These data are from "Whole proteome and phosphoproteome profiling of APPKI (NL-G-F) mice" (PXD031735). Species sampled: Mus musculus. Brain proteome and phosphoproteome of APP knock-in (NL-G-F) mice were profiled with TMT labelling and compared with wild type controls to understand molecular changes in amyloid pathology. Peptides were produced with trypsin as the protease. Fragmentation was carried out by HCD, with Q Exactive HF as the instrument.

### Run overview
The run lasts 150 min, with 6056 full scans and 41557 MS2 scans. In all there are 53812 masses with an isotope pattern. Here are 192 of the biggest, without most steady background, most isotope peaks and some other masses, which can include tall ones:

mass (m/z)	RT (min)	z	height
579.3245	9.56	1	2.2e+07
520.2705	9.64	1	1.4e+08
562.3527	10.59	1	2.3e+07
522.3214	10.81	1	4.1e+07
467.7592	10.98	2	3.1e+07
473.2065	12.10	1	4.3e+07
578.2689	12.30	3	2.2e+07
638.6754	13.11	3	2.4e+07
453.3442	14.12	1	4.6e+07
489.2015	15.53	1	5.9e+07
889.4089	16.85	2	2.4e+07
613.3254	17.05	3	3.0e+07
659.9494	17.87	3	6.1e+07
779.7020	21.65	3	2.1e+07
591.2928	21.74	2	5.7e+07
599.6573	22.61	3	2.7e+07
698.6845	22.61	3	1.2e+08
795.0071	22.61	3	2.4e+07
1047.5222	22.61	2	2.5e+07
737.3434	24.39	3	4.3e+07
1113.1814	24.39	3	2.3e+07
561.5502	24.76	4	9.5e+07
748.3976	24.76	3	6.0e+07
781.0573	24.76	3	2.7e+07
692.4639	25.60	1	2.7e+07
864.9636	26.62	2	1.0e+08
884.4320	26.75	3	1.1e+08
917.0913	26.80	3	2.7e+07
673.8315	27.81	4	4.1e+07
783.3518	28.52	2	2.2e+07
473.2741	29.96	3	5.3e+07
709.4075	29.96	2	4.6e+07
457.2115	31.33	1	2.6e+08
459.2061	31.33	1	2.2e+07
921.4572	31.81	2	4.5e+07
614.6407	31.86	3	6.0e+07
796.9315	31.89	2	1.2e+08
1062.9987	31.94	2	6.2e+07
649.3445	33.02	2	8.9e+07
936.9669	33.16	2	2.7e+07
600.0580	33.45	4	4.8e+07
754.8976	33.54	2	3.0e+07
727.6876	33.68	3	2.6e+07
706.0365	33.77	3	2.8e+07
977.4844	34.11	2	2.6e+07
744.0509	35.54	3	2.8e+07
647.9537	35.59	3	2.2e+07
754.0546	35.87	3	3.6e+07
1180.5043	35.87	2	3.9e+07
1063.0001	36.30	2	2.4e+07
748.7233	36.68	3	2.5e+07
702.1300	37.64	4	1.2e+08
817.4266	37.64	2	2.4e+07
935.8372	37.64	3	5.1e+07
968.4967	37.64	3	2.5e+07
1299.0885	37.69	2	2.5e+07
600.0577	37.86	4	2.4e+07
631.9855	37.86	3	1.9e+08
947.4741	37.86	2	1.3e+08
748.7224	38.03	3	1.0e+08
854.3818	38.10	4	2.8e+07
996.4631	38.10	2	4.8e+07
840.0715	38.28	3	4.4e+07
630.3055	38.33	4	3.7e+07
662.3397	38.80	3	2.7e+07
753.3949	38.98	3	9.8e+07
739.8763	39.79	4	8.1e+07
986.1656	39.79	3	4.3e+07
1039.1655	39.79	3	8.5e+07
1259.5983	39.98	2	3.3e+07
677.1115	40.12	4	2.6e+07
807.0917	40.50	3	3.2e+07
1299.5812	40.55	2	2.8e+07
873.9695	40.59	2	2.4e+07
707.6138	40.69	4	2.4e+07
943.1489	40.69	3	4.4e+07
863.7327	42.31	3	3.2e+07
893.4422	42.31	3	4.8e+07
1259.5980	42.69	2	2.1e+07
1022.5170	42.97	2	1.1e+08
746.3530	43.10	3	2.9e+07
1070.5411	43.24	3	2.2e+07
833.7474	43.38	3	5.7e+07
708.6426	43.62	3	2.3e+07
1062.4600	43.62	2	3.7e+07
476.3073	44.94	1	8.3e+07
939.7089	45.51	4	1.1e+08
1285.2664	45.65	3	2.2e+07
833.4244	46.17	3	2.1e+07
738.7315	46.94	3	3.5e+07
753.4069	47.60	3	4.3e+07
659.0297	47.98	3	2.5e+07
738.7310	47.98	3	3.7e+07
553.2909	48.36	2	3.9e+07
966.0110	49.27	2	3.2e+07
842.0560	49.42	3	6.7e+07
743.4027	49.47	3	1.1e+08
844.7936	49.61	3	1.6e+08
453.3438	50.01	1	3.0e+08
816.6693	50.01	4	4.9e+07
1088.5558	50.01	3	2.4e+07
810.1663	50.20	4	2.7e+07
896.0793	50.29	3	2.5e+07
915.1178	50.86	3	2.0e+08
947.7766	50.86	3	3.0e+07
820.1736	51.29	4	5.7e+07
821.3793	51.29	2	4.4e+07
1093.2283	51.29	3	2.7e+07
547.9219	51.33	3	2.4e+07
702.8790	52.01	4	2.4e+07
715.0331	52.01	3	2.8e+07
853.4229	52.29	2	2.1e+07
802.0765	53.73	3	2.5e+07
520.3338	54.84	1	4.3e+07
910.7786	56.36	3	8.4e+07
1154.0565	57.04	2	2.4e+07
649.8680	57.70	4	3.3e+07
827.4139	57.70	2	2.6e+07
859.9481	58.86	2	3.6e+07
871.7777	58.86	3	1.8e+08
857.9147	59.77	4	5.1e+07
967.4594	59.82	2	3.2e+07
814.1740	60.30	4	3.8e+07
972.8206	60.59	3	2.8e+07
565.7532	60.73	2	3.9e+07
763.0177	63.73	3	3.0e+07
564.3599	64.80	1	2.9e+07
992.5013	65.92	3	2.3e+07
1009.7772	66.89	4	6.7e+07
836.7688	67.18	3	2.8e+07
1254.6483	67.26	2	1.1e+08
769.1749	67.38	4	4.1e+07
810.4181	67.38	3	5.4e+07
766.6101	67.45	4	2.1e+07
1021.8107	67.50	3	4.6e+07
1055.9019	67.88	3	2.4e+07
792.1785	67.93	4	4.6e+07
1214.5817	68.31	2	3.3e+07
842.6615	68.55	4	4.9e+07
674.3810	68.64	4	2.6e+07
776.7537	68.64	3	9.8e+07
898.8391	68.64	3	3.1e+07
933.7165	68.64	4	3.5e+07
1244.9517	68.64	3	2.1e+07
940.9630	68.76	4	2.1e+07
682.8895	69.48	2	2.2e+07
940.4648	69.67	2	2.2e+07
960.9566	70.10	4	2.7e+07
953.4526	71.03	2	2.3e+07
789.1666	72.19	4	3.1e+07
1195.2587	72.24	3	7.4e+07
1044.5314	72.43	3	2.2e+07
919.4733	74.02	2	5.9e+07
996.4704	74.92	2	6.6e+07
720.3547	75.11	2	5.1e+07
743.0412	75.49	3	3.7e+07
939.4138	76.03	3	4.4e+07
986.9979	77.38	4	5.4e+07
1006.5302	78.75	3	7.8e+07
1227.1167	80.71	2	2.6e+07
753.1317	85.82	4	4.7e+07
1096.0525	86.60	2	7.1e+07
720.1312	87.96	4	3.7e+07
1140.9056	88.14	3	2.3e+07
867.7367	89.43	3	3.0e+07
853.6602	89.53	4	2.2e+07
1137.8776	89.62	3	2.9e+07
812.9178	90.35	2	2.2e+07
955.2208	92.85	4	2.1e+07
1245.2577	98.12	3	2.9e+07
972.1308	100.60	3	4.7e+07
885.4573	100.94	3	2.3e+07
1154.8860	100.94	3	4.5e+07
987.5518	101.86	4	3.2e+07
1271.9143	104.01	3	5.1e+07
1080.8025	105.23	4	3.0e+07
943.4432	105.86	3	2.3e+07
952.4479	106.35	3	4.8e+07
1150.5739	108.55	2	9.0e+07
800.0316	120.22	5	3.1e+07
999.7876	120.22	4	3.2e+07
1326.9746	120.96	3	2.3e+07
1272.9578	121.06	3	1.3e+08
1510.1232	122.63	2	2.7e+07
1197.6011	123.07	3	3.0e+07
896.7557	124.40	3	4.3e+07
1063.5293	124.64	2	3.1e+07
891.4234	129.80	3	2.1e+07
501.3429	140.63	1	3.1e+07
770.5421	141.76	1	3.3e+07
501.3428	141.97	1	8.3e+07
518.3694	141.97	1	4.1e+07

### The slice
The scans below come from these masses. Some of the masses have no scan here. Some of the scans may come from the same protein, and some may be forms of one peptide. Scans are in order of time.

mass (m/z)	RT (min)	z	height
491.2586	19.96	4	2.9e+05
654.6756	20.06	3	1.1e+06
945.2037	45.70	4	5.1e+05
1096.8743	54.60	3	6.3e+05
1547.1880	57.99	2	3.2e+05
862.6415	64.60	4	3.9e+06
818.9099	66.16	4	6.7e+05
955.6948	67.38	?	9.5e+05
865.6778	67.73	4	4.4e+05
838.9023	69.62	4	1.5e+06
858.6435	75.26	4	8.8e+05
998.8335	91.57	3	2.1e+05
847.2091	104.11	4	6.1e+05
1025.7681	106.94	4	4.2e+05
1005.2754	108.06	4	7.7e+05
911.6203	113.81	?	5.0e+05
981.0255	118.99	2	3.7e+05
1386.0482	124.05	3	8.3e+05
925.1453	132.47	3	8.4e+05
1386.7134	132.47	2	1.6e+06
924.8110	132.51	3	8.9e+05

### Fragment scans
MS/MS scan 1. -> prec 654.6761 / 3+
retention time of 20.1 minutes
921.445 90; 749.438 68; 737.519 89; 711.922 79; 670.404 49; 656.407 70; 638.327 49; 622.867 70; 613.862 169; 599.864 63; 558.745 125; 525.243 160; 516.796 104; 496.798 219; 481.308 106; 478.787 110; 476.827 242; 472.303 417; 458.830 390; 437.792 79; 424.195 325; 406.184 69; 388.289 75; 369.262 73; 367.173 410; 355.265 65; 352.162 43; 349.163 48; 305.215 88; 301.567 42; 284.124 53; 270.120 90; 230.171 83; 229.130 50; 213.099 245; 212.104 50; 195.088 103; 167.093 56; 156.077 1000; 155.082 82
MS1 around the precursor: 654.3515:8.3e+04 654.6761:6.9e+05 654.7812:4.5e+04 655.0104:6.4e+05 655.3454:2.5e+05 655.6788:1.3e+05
ID: (tmtpro)-K(tmtpro)HS(ph)PGEITGPGGH
Probability correct: 0.99
Runners-up: none close
Source protein: Microtubule-associated protein 1A (Map1a, Q9QYR6)
Annotation: 156.077 -> y1, 472.303 -> b3-H3PO4++, 367.173 -> y4, 424.195 -> y5, 213.099 -> y2, 613.862 -> b6-H3PO4++, 525.243 -> y6, 195.088 -> y2-H2O, 921.445 -> y10, 270.120 -> y3, 737.519 -> b1, 305.215 -> intact tag, 155.082 -> internal-PG, 437.792 -> b2++, 369.262 -> b1++, 749.438 -> b9-H3PO4++, 284.124 -> internal-PGE, 212.104 -> internal-GPG, 638.327 -> y7, 670.404 -> b7-H3PO4++, 349.163 -> y4-H2O

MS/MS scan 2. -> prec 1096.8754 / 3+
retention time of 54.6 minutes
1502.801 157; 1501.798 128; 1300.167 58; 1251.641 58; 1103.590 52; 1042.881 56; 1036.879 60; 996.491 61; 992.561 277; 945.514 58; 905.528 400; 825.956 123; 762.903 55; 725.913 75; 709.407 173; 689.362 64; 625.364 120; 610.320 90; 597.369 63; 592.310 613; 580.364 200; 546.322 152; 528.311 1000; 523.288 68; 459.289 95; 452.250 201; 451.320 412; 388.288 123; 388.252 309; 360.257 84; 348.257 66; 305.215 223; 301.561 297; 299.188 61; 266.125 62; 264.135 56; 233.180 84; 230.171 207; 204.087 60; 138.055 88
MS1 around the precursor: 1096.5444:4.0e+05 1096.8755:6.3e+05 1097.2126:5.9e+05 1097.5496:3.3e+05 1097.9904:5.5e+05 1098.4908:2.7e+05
ID: (tmtpro)-M(ox)AS(ph)PPPSGPPSAAHTPFHQSPVEEK(tmtpro) isolated at M+1
Probability correct: 0.60
Runners-up: (tmtpro)-M(ox)ASPPPS(ph)GPPSAAHTPFHQSPVEEK(tmtpro) isolated at M+1 (prob. 0.10); (tmtpro)-M(ox)ASPPPSGPPSAAHT(ph)PFHQSPVEEK(tmtpro) isolated at M+1 (prob. 0.10)
Source protein: Microtubule-associated protein 1A (Map1a, Q9QYR6)
Annotation (first sequence): 592.310 -> b3-H3PO4, 451.320 -> y1, 905.528 -> y5, 992.561 -> y6, 305.215 -> intact tag, 452.250 -> b1, 580.364 -> y2, 709.407 -> y3, 1502.801 -> y10 13C, 1501.798 -> y10, 459.289 -> b2-CH4SO, 523.288 -> b2, 689.362 -> b4-H3PO4, 1103.590 -> y7-NH3

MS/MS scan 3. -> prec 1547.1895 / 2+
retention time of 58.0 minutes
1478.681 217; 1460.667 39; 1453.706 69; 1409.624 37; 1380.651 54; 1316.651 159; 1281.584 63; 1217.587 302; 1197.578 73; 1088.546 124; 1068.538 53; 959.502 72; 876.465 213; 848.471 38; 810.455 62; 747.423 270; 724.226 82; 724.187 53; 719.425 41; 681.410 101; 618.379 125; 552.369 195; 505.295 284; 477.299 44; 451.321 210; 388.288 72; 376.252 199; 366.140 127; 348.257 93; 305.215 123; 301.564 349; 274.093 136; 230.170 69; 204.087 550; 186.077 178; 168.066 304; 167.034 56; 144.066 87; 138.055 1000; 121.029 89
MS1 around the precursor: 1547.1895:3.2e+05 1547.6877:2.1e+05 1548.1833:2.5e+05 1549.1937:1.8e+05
ID: (tmtpro)-AELEEM(ox)EEVHPS(ph)DEEEEETK(tmtpro)
Probability correct: 0.99
Runners-up: none close
Source protein: Microtubule-associated protein 1A (Map1a, Q9QYR6)
Annotation: 1217.587 -> b8-CH4SO, 505.295 -> b2, 747.423 -> b4, 1478.681 -> y10-H3PO4, 876.465 -> b5, 451.321 -> y1, 376.252 -> b1, 552.369 -> y2, 1316.651 -> b9-CH4SO, 618.379 -> b3, 1088.546 -> b7-CH4SO, 305.215 -> intact tag, 681.410 -> y3, 348.257 -> a1, 1197.578 -> y7, 959.502 -> b6-CH4SO, 1453.706 -> b10-CH4SO, 1281.584 -> b8, 810.455 -> y4, 1380.651 -> b9, 1068.538 -> y6, 477.299 -> a2, 719.425 -> a4, 848.471 -> a5

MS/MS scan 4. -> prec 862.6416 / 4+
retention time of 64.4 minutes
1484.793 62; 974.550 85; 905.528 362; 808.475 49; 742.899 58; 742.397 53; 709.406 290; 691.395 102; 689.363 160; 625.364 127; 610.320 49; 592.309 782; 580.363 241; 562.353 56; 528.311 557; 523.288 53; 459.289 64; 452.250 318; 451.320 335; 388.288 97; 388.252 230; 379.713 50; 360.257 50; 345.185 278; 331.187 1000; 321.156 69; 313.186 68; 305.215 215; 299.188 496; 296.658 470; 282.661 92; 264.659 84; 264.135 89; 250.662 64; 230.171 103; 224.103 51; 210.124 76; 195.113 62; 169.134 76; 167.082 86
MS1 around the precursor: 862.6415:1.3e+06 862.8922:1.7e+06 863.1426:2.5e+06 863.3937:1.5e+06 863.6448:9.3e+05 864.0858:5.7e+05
ID: (tmtpro)-M(ox)AS(ph)PPPSGPPSAAHT(ph)PFHQS(ph)PVEEK(tmtpro)
Probability correct: 0.60
Runners-up: (tmtpro)-M(ox)AS(ph)PPPS(ph)GPPSAAHTPFHQS(ph)PVEEK(tmtpro) (prob. 0.15); (tmtpro)-M(ox)AS(ph)PPPSGPPS(ph)AAHTPFHQS(ph)PVEEK(tmtpro) (prob. 0.15)
Source protein: Microtubule-associated protein 1A (Map1a, Q9QYR6)
Annotation (first sequence): 592.309 -> b3-H3PO4, 905.528 -> y5, 451.320 -> y1, 452.250 -> b1, 709.406 -> y3, 580.363 -> y2, 305.215 -> intact tag, 689.363 -> b4-H3PO4, 691.395 -> y3-H2O, 974.550 -> y6-H3PO4, 459.289 -> b2-CH4SO, 742.899 -> y10-H3PO4++ 13C, 562.353 -> y2-H2O, 523.288 -> b2, 742.397 -> y10-H3PO4++, 808.475 -> y4

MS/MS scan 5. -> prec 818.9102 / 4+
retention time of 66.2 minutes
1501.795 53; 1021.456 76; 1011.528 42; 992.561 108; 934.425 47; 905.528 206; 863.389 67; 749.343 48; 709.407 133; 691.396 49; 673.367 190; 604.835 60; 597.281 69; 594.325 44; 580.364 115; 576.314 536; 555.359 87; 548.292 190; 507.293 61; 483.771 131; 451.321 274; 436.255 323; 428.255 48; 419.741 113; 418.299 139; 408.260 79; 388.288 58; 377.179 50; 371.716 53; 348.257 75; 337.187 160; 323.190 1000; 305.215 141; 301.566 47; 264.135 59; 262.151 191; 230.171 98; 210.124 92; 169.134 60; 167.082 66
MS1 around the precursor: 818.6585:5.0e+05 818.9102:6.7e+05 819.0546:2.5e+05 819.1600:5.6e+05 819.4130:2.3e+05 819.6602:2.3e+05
ID: (tmtpro)-MAS(ph)PPPSGPPSAAHTPFHQSPVEEK(tmtpro) isolated at M+1
Probability correct: 0.80
Runners-up: (tmtpro)-MASPPPSGPPSAAHT(ph)PFHQSPVEEK(tmtpro) isolated at M+1 (prob. 0.10); (tmtpro)-MASPPPS(ph)GPPSAAHTPFHQSPVEEK(tmtpro) isolated at M+1 (prob. 0.05)
Source protein: Microtubule-associated protein 1A (Map1a, Q9QYR6)
Annotation (first sequence): 576.314 -> b3-H3PO4, 436.255 -> b1, 451.321 -> y1, 905.528 -> y5, 673.367 -> b4-H3PO4, 305.215 -> intact tag, 709.407 -> y3, 580.364 -> y2, 992.561 -> y6, 408.260 -> a1, 597.281 -> internal-PFHQS, 507.293 -> b2, 1501.795 -> y10, 691.396 -> y3-H2O, 1011.528 -> b8-H3PO4

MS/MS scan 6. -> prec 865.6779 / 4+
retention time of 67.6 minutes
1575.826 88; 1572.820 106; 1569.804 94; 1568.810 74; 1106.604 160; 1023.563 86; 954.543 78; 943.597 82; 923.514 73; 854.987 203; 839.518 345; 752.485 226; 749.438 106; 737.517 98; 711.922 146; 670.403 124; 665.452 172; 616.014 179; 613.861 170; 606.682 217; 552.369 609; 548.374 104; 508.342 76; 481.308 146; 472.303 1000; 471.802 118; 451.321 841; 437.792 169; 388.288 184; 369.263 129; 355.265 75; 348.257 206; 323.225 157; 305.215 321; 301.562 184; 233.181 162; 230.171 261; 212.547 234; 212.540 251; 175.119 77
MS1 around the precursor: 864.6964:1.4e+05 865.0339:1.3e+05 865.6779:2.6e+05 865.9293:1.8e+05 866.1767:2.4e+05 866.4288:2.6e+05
Compared with scan 1, the neutral mass is about 1497.68 Da heavier. Shared peaks include that scan's b1, b1++ and b2++.
ID: (tmtpro)-K(tmtpro)HS(ph)PGEITGPGGHFM(ox)TS(ph)DSSLTK(tmtpro)
Probability correct: 0.90
Runners-up: (tmtpro)-K(tmtpro)HS(ph)PGEITGPGGHFM(ox)T(ph)SDSSLTK(tmtpro) (prob. 0.10)
Source protein: Microtubule-associated protein 1A (Map1a, Q9QYR6)
Annotation (first sequence): 472.303 -> b3-H3PO4++, 451.321 -> y1, 552.369 -> y2, 839.518 -> y5, 305.215 -> intact tag, 752.485 -> y4, 854.987 -> b12-H3PO4++, 665.452 -> y3, 613.861 -> b6-H3PO4++, 437.792 -> b2++, 369.263 -> b1++, 670.403 -> b7-H3PO4++, 749.438 -> b9-H3PO4++, 737.517 -> b1, 1023.563 -> b3-H2O, 943.597 -> b3-H3PO4, 954.543 -> y6, 923.514 -> b13-H3PO4++

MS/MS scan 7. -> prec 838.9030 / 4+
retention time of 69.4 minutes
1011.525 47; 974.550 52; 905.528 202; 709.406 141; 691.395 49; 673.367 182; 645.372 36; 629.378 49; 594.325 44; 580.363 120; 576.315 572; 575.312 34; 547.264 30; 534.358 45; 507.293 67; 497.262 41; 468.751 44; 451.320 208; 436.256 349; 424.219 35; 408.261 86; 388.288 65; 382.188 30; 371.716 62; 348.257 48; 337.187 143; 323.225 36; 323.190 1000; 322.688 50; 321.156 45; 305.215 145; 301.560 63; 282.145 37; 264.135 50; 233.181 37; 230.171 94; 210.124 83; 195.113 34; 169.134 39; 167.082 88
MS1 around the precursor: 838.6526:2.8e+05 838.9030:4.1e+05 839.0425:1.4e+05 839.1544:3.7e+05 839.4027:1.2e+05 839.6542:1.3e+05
ID: (tmtpro)-MAS(ph)PPPSGPPSAAHTPFHQS(ph)PVEEK(tmtpro) isolated at M+1
Probability correct: 0.60
Runners-up: (tmtpro)-MASPPPSGPPSAAHT(ph)PFHQS(ph)PVEEK(tmtpro) isolated at M+1 (prob. 0.10); (tmtpro)-MASPPPS(ph)GPPSAAHTPFHQS(ph)PVEEK(tmtpro) isolated at M+1 (prob. 0.05); (tmtpro)-MAS(ph)PPPSGPPSAAHT(ph)PFHQSPVEEK(tmtpro) isolated at M+1 (prob. 0.05)
Source protein: Microtubule-associated protein 1A (Map1a, Q9QYR6)
Annotation (first sequence): 576.315 -> b3-H3PO4, 436.256 -> b1, 451.320 -> y1, 905.528 -> y5, 673.367 -> b4-H3PO4, 305.215 -> intact tag, 709.406 -> y3, 580.363 -> y2, 408.261 -> a1, 507.293 -> b2, 974.550 -> y6-H3PO4, 264.135 -> internal-PPS-H2O, 691.395 -> y3-H2O, 1011.525 -> b8-H3PO4, 282.145 -> internal-PPS, 424.219 -> internal-PPSAA, 195.113 -> internal-PP, 382.188 -> internal-PFH

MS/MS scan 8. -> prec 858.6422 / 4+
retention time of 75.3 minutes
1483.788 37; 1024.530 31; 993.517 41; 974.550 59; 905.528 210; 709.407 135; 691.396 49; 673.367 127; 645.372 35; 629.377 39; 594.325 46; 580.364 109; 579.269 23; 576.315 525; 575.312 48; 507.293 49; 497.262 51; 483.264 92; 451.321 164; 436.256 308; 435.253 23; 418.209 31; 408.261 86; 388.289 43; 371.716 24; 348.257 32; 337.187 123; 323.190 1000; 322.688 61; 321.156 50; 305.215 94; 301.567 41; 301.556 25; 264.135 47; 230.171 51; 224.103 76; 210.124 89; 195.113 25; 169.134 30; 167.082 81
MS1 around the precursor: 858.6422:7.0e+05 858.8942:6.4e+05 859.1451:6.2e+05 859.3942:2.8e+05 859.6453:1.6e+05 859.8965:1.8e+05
ID: (tmtpro)-MAS(ph)PPPS(ph)GPPSAAHTPFHQS(ph)PVEEK(tmtpro)
Probability correct: 0.40
Runners-up: (tmtpro)-MAS(ph)PPPSGPPSAAHT(ph)PFHQS(ph)PVEEK(tmtpro) (prob. 0.30); (tmtpro)-MAS(ph)PPPSGPPS(ph)AAHTPFHQS(ph)PVEEK(tmtpro) (prob. 0.10)
Source protein: Microtubule-associated protein 1A (Map1a, Q9QYR6)
Annotation (first sequence): 576.315 -> b3-H3PO4, 436.256 -> b1, 905.528 -> y5, 451.321 -> y1, 709.407 -> y3, 673.367 -> b4-H3PO4, 580.364 -> y2, 305.215 -> intact tag, 408.261 -> a1, 974.550 -> y6-H3PO4, 507.293 -> b2, 691.396 -> y3-H2O, 1483.788 -> y10-H3PO4, 1024.530 -> y16-H3PO4++, 195.113 -> internal-PP

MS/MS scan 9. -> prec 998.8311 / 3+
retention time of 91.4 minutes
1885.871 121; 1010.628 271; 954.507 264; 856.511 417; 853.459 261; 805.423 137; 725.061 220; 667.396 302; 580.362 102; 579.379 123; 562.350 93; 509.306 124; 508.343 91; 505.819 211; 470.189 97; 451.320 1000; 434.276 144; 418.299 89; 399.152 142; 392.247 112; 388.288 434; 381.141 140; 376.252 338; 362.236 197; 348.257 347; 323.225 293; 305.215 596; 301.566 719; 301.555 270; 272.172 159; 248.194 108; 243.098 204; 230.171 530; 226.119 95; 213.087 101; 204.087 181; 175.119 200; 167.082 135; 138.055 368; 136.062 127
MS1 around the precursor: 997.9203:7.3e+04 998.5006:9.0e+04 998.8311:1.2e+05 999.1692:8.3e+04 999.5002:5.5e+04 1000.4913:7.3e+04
ID: [+304.2071]-GFK[+304.2071]S[+79.9663]PPC[+58.0055]EDFSVTGESEK[+304.2071]
Probability correct: 0.90
Runners-up: none close
Source protein: Microtubule-associated protein 1A (Map1a, Q9QYR6)
Annotation: 451.320 -> y1, 305.215 -> intact tag, 667.396 -> y3, 1010.628 -> b4-H3PO4, 954.507 -> y6, 853.459 -> y5, 505.819 -> b4-H3PO4++, 362.236 -> b1, 509.306 -> b2, 580.362 -> y2, 562.350 -> y2-H2O

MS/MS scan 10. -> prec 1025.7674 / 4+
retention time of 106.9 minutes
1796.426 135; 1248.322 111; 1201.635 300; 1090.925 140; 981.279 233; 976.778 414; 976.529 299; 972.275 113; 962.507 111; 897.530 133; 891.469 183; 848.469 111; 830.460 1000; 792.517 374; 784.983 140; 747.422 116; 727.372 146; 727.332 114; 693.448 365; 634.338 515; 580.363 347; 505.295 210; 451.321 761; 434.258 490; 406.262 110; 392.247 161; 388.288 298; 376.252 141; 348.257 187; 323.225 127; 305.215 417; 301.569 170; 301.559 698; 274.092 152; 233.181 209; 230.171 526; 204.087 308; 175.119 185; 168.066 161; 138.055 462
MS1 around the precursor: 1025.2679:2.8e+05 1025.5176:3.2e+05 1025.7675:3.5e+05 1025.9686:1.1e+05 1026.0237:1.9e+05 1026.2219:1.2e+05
ID: (tmtpro)-EAELT(ph)PENIAAAREES(ph)EPEVK(tmtpro)EDVIEK(tmtpro) isolated at M+2
Probability correct: 0.85
Runners-up: (tmtpro)-EAELT(ph)PEN(deam)IAAAREES(ph)EPEVK(tmtpro)EDVIEK(tmtpro) isolated at M+1 (prob. 0.05)
Source protein: Microtubule-associated protein 1A (Map1a, Q9QYR6)
Annotation (first sequence): 830.460 -> b5-H3PO4, 451.321 -> y1, 634.338 -> b3, 434.258 -> b1, 305.215 -> intact tag, 792.517 -> y4, 693.448 -> y3, 580.363 -> y2, 505.295 -> b2, 891.469 -> b14-H3PO4++, 897.530 -> y10++, 747.422 -> b4, 406.262 -> a1

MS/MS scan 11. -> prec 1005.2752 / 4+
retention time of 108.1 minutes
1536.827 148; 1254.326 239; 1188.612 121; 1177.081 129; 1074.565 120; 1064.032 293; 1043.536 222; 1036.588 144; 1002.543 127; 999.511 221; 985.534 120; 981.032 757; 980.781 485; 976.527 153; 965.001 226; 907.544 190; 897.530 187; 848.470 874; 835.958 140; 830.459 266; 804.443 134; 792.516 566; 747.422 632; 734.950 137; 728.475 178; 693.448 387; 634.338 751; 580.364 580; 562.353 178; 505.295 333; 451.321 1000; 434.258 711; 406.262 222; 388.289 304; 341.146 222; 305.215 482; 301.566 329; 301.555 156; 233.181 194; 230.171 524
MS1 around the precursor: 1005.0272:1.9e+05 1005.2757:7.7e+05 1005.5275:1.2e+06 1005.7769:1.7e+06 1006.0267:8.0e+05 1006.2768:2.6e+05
ID: (tmtpro)-EAELTPENIAAAREES(ph)EPEVK(tmtpro)EDVIEK(tmtpro)
Probability correct: 0.99
Runners-up: none close
Source protein: Microtubule-associated protein 1A (Map1a, Q9QYR6)
Annotation: 451.321 -> y1, 848.470 -> b5, 981.032 -> p-H3PO4++++ 13C, 634.338 -> b3, 434.258 -> b1, 747.422 -> b4, 580.364 -> y2, 792.516 -> y4, 980.781 -> p-H3PO4++++, 305.215 -> intact tag, 693.448 -> y3, 505.295 -> b2, 1064.032 -> b17-H3PO4++, 830.459 -> b5-H2O, 965.001 -> b15++, 341.146 -> internal-PEN, 406.262 -> a1, 999.511 -> b16-H3PO4++, 907.544 -> y5, 897.530 -> y10++, 562.353 -> y2-H2O, 1536.827 -> y22-H3PO4++, 1036.588 -> y6, 835.958 -> b13++, 734.950 -> y7++, 1177.081 -> b19-H3PO4++, 1002.543 -> internal-PEVK(tmtpro)ED, 1188.612 -> b8, 1074.565 -> b7

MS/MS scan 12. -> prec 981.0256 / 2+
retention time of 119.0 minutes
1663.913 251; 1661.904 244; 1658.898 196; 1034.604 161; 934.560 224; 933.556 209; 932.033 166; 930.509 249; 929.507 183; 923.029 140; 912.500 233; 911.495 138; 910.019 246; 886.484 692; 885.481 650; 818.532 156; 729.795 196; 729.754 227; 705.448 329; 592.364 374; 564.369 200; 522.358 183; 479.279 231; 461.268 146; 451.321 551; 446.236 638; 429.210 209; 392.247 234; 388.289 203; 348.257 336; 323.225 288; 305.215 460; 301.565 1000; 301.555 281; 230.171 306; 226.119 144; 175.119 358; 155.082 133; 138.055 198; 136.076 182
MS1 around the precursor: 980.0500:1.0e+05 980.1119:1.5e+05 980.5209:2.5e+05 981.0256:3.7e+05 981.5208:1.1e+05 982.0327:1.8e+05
ID: (tmtpro)-SSLLLDTVT(ph)SIPSSR isolated at M+1
Probability correct: 0.45
Runners-up: (tmtpro)-SSLLLDTVTS(ph)IPSSR isolated at M+1 (prob. 0.45); (tmtpro)-SSLLLDT(ph)VTSIPSSR isolated at M+1 (prob. 0.05)
Source protein: Microtubule-associated protein 1A (Map1a, Q9QYR6)
Annotation (first sequence): 446.236 -> y4, 305.215 -> intact tag, 592.364 -> b3, 175.119 -> y1, 705.448 -> b4, 930.509 -> y9-H3PO4 13C, 392.247 -> b1, 479.279 -> b2, 934.560 -> b6 13C, 933.556 -> b6, 429.210 -> y4-NH3, 564.369 -> a3, 929.507 -> y9-H3PO4, 1034.604 -> b7, 818.532 -> b5, 461.268 -> b2-H2O

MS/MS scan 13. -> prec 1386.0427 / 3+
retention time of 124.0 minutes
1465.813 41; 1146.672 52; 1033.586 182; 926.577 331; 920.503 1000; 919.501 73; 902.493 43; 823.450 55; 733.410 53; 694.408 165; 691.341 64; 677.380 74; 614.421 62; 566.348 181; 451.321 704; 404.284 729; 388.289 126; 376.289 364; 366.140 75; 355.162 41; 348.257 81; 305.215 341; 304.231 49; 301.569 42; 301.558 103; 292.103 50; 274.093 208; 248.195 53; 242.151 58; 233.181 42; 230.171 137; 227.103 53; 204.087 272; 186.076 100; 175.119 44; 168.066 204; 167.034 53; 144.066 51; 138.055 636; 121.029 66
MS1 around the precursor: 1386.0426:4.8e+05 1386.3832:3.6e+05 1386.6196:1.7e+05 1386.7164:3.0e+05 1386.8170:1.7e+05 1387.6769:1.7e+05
ID: [+304.2071]-VPLSRS[+79.9663]PQAQDTLGSLAGGQTGC[+58.0055]TIQLLPEQDK[+304.2071] isolated at M+1
Probability correct: 0.75
Runners-up: [+304.2071]-VPLS[+79.9663]RSPQAQDTLGSLAGGQTGC[+58.0055]TIQLLPEQDK[+304.2071] isolated at M+1 (prob. 0.15)
Source protein: Microtubule-associated protein 1A (Map1a, Q9QYR6)
Annotation (first sequence): 920.503 -> y5, 404.284 -> b1, 451.321 -> y1, 376.289 -> a1, 305.215 -> intact tag, 926.577 -> b6-H3PO4, 1033.586 -> y6, 566.348 -> y2, 694.408 -> y3, 677.380 -> y3-NH3, 614.421 -> b3, 242.151 -> internal-IQ, 823.450 -> y4, 227.103 -> internal-PE, 733.410 -> b11-H3PO4++, 1146.672 -> y7, 902.493 -> y5-H2O, 1465.813 -> b11-H3PO4, 355.162 -> internal-PEQ

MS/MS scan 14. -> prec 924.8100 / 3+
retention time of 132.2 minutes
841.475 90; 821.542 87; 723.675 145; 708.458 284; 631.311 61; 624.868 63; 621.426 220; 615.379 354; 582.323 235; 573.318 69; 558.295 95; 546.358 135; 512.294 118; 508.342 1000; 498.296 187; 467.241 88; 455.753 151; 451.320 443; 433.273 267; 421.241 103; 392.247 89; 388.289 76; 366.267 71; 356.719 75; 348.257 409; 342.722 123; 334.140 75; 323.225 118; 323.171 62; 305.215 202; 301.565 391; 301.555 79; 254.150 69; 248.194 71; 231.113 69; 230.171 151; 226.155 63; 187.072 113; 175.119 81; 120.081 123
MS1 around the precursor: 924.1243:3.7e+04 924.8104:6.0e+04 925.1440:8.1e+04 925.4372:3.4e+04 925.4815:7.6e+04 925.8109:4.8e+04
ID: (tmtpro)-QLS(ph)PES(ph)LGTLQFGELSLGK(tmtpro)
Probability correct: 0.80
Runners-up: (tmtpro)-QLS(ph)PESLGT(ph)LQFGELSLGK(tmtpro) (prob. 0.20)
Source protein: Microtubule-associated protein 1A (Map1a, Q9QYR6)
Annotation (first sequence): 508.342 -> y2, 451.320 -> y1, 615.379 -> b3-H3PO4, 708.458 -> y4, 433.273 -> b1, 621.426 -> y3, 305.215 -> intact tag, 546.358 -> b2, 120.081 -> imm(F), 187.072 -> internal-GE, 841.475 -> b5-H3PO4, 821.542 -> y5, 334.140 -> internal-FGE

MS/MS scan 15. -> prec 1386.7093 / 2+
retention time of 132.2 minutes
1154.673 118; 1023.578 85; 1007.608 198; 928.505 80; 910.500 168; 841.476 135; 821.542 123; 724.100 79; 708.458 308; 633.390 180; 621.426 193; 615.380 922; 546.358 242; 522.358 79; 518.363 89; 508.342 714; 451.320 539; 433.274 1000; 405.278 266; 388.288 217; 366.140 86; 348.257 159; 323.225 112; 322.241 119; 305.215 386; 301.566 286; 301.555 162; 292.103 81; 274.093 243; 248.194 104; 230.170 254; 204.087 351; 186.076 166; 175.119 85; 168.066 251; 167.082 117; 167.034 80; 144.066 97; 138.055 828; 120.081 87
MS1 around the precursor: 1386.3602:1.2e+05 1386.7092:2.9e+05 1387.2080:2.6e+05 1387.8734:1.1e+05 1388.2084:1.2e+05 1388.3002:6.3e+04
ID: (tmtpro)-QLS(ph)PESLGT(ph)LQFGELSLGK(tmtpro)
Probability correct: 0.65
Runners-up: (tmtpro)-QLSPES(ph)LGT(ph)LQFGELSLGK(tmtpro) (prob. 0.25); (tmtpro)-QLS(ph)PES(ph)LGTLQFGELSLGK(tmtpro) (prob. 0.10)
Source protein: Microtubule-associated protein 1A (Map1a, Q9QYR6)
Annotation (first sequence): 433.274 -> b1, 615.380 -> b3-H3PO4, 508.342 -> y2, 451.320 -> y1, 305.215 -> intact tag, 708.458 -> y4, 405.278 -> a1, 546.358 -> b2, 1007.608 -> y7, 621.426 -> y3, 841.476 -> b5-H3PO4, 821.542 -> y5, 1154.673 -> y8, 518.363 -> a2, 120.081 -> imm(F), 928.505 -> b6-H3PO4

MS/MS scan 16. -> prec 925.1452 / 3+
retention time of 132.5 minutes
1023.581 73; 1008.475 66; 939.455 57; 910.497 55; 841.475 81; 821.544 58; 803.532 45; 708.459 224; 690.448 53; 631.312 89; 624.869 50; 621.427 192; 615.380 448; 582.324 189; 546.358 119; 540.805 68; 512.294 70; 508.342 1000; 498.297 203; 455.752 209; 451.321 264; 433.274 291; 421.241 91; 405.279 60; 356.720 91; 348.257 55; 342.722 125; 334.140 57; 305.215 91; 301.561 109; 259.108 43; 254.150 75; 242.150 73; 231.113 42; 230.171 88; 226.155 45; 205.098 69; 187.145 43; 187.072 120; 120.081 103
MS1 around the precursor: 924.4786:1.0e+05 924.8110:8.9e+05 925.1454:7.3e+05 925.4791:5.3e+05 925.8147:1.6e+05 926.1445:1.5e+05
ID: (tmtpro)-QLS(ph)PES(ph)LGTLQFGELSLGK(tmtpro) isolated at M+1
Probability correct: 0.85
Runners-up: (tmtpro)-QLS(ph)PESLGT(ph)LQFGELSLGK(tmtpro) isolated at M+1 (prob. 0.15)
Source protein: Microtubule-associated protein 1A (Map1a, Q9QYR6)
Annotation (first sequence): 508.342 -> y2, 615.380 -> b3-H3PO4, 433.274 -> b1, 451.321 -> y1, 708.459 -> y4, 621.427 -> y3, 187.072 -> internal-GE, 546.358 -> b2, 120.081 -> imm(F), 305.215 -> intact tag, 841.475 -> b5-H3PO4, 242.150 -> internal-LQ, 205.098 -> internal-FG, 1008.475 -> b6-H3PO4, 405.279 -> a1, 821.544 -> y5, 334.140 -> internal-FGE, 939.455 -> b5, 690.448 -> y4-H2O, 803.532 -> y5-H2O

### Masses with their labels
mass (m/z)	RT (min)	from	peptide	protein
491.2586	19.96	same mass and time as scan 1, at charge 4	(tmtpro)-K(tmtpro)HS(ph)PGEITGPGGH	Map1a
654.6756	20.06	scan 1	(tmtpro)-K(tmtpro)HS(ph)PGEITGPGGH	Map1a
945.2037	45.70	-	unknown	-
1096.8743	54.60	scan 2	(tmtpro)-M(ox)AS(ph)PPPSGPPSAAHTPFHQSPVEEK(tmtpro) isolated at M+1 (site uncertain)	Map1a
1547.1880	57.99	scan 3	(tmtpro)-AELEEM(ox)EEVHPS(ph)DEEEEETK(tmtpro)	Map1a
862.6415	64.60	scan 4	(tmtpro)-M(ox)AS(ph)PPPSGPPSAAHT(ph)PFHQS(ph)PVEEK(tmtpro) (site uncertain)	Map1a
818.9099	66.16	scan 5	(tmtpro)-MAS(ph)PPPSGPPSAAHTPFHQSPVEEK(tmtpro) isolated at M+1 (site uncertain)	Map1a
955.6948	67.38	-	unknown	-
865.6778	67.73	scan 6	(tmtpro)-K(tmtpro)HS(ph)PGEITGPGGHFM(ox)TS(ph)DSSLTK(tmtpro) (site uncertain)	Map1a
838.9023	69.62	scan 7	(tmtpro)-MAS(ph)PPPSGPPSAAHTPFHQS(ph)PVEEK(tmtpro) isolated at M+1 (site uncertain)	Map1a
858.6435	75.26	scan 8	(tmtpro)-MAS(ph)PPPS(ph)GPPSAAHTPFHQS(ph)PVEEK(tmtpro) (site uncertain)	Map1a
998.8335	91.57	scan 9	[+304.2071]-GFK[+304.2071]S[+79.9663]PPC[+58.0055]EDFSVTGESEK[+304.2071]	Map1a
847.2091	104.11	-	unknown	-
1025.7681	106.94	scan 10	(tmtpro)-EAELT(ph)PENIAAAREES(ph)EPEVK(tmtpro)EDVIEK(tmtpro) isolated at M+2	Map1a
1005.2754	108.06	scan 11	(tmtpro)-EAELTPENIAAAREES(ph)EPEVK(tmtpro)EDVIEK(tmtpro)	Map1a
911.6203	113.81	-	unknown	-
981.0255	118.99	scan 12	(tmtpro)-SSLLLDTVT(ph)SIPSSR isolated at M+1 (site uncertain)	Map1a
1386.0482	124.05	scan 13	[+304.2071]-VPLSRS[+79.9663]PQAQDTLGSLAGGQTGC[+58.0055]TIQLLPEQDK[+304.2071] isolated at M+1 (site uncertain)	Map1a
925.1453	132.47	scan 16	(tmtpro)-QLS(ph)PES(ph)LGTLQFGELSLGK(tmtpro) isolated at M+1 (site uncertain)	Map1a
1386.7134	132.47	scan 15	(tmtpro)-QLS(ph)PESLGT(ph)LQFGELSLGK(tmtpro) (site uncertain)	Map1a
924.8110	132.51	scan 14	(tmtpro)-QLS(ph)PES(ph)LGTLQFGELSLGK(tmtpro) (site uncertain)	Map1a

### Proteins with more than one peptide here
- Scans 1, 2, 3, 4, 5, 6, 7, 8, 9, 10, 11, 12, 13, 14, 15 and 16: 9 peptides of Microtubule-associated protein 1A (Map1a, Q9QYR6). These scans cover residues 629-675, 864-878, 905-922, 989-1013, 1057-1089, 1203-1221 and 1287-1309 of its 2776 residues.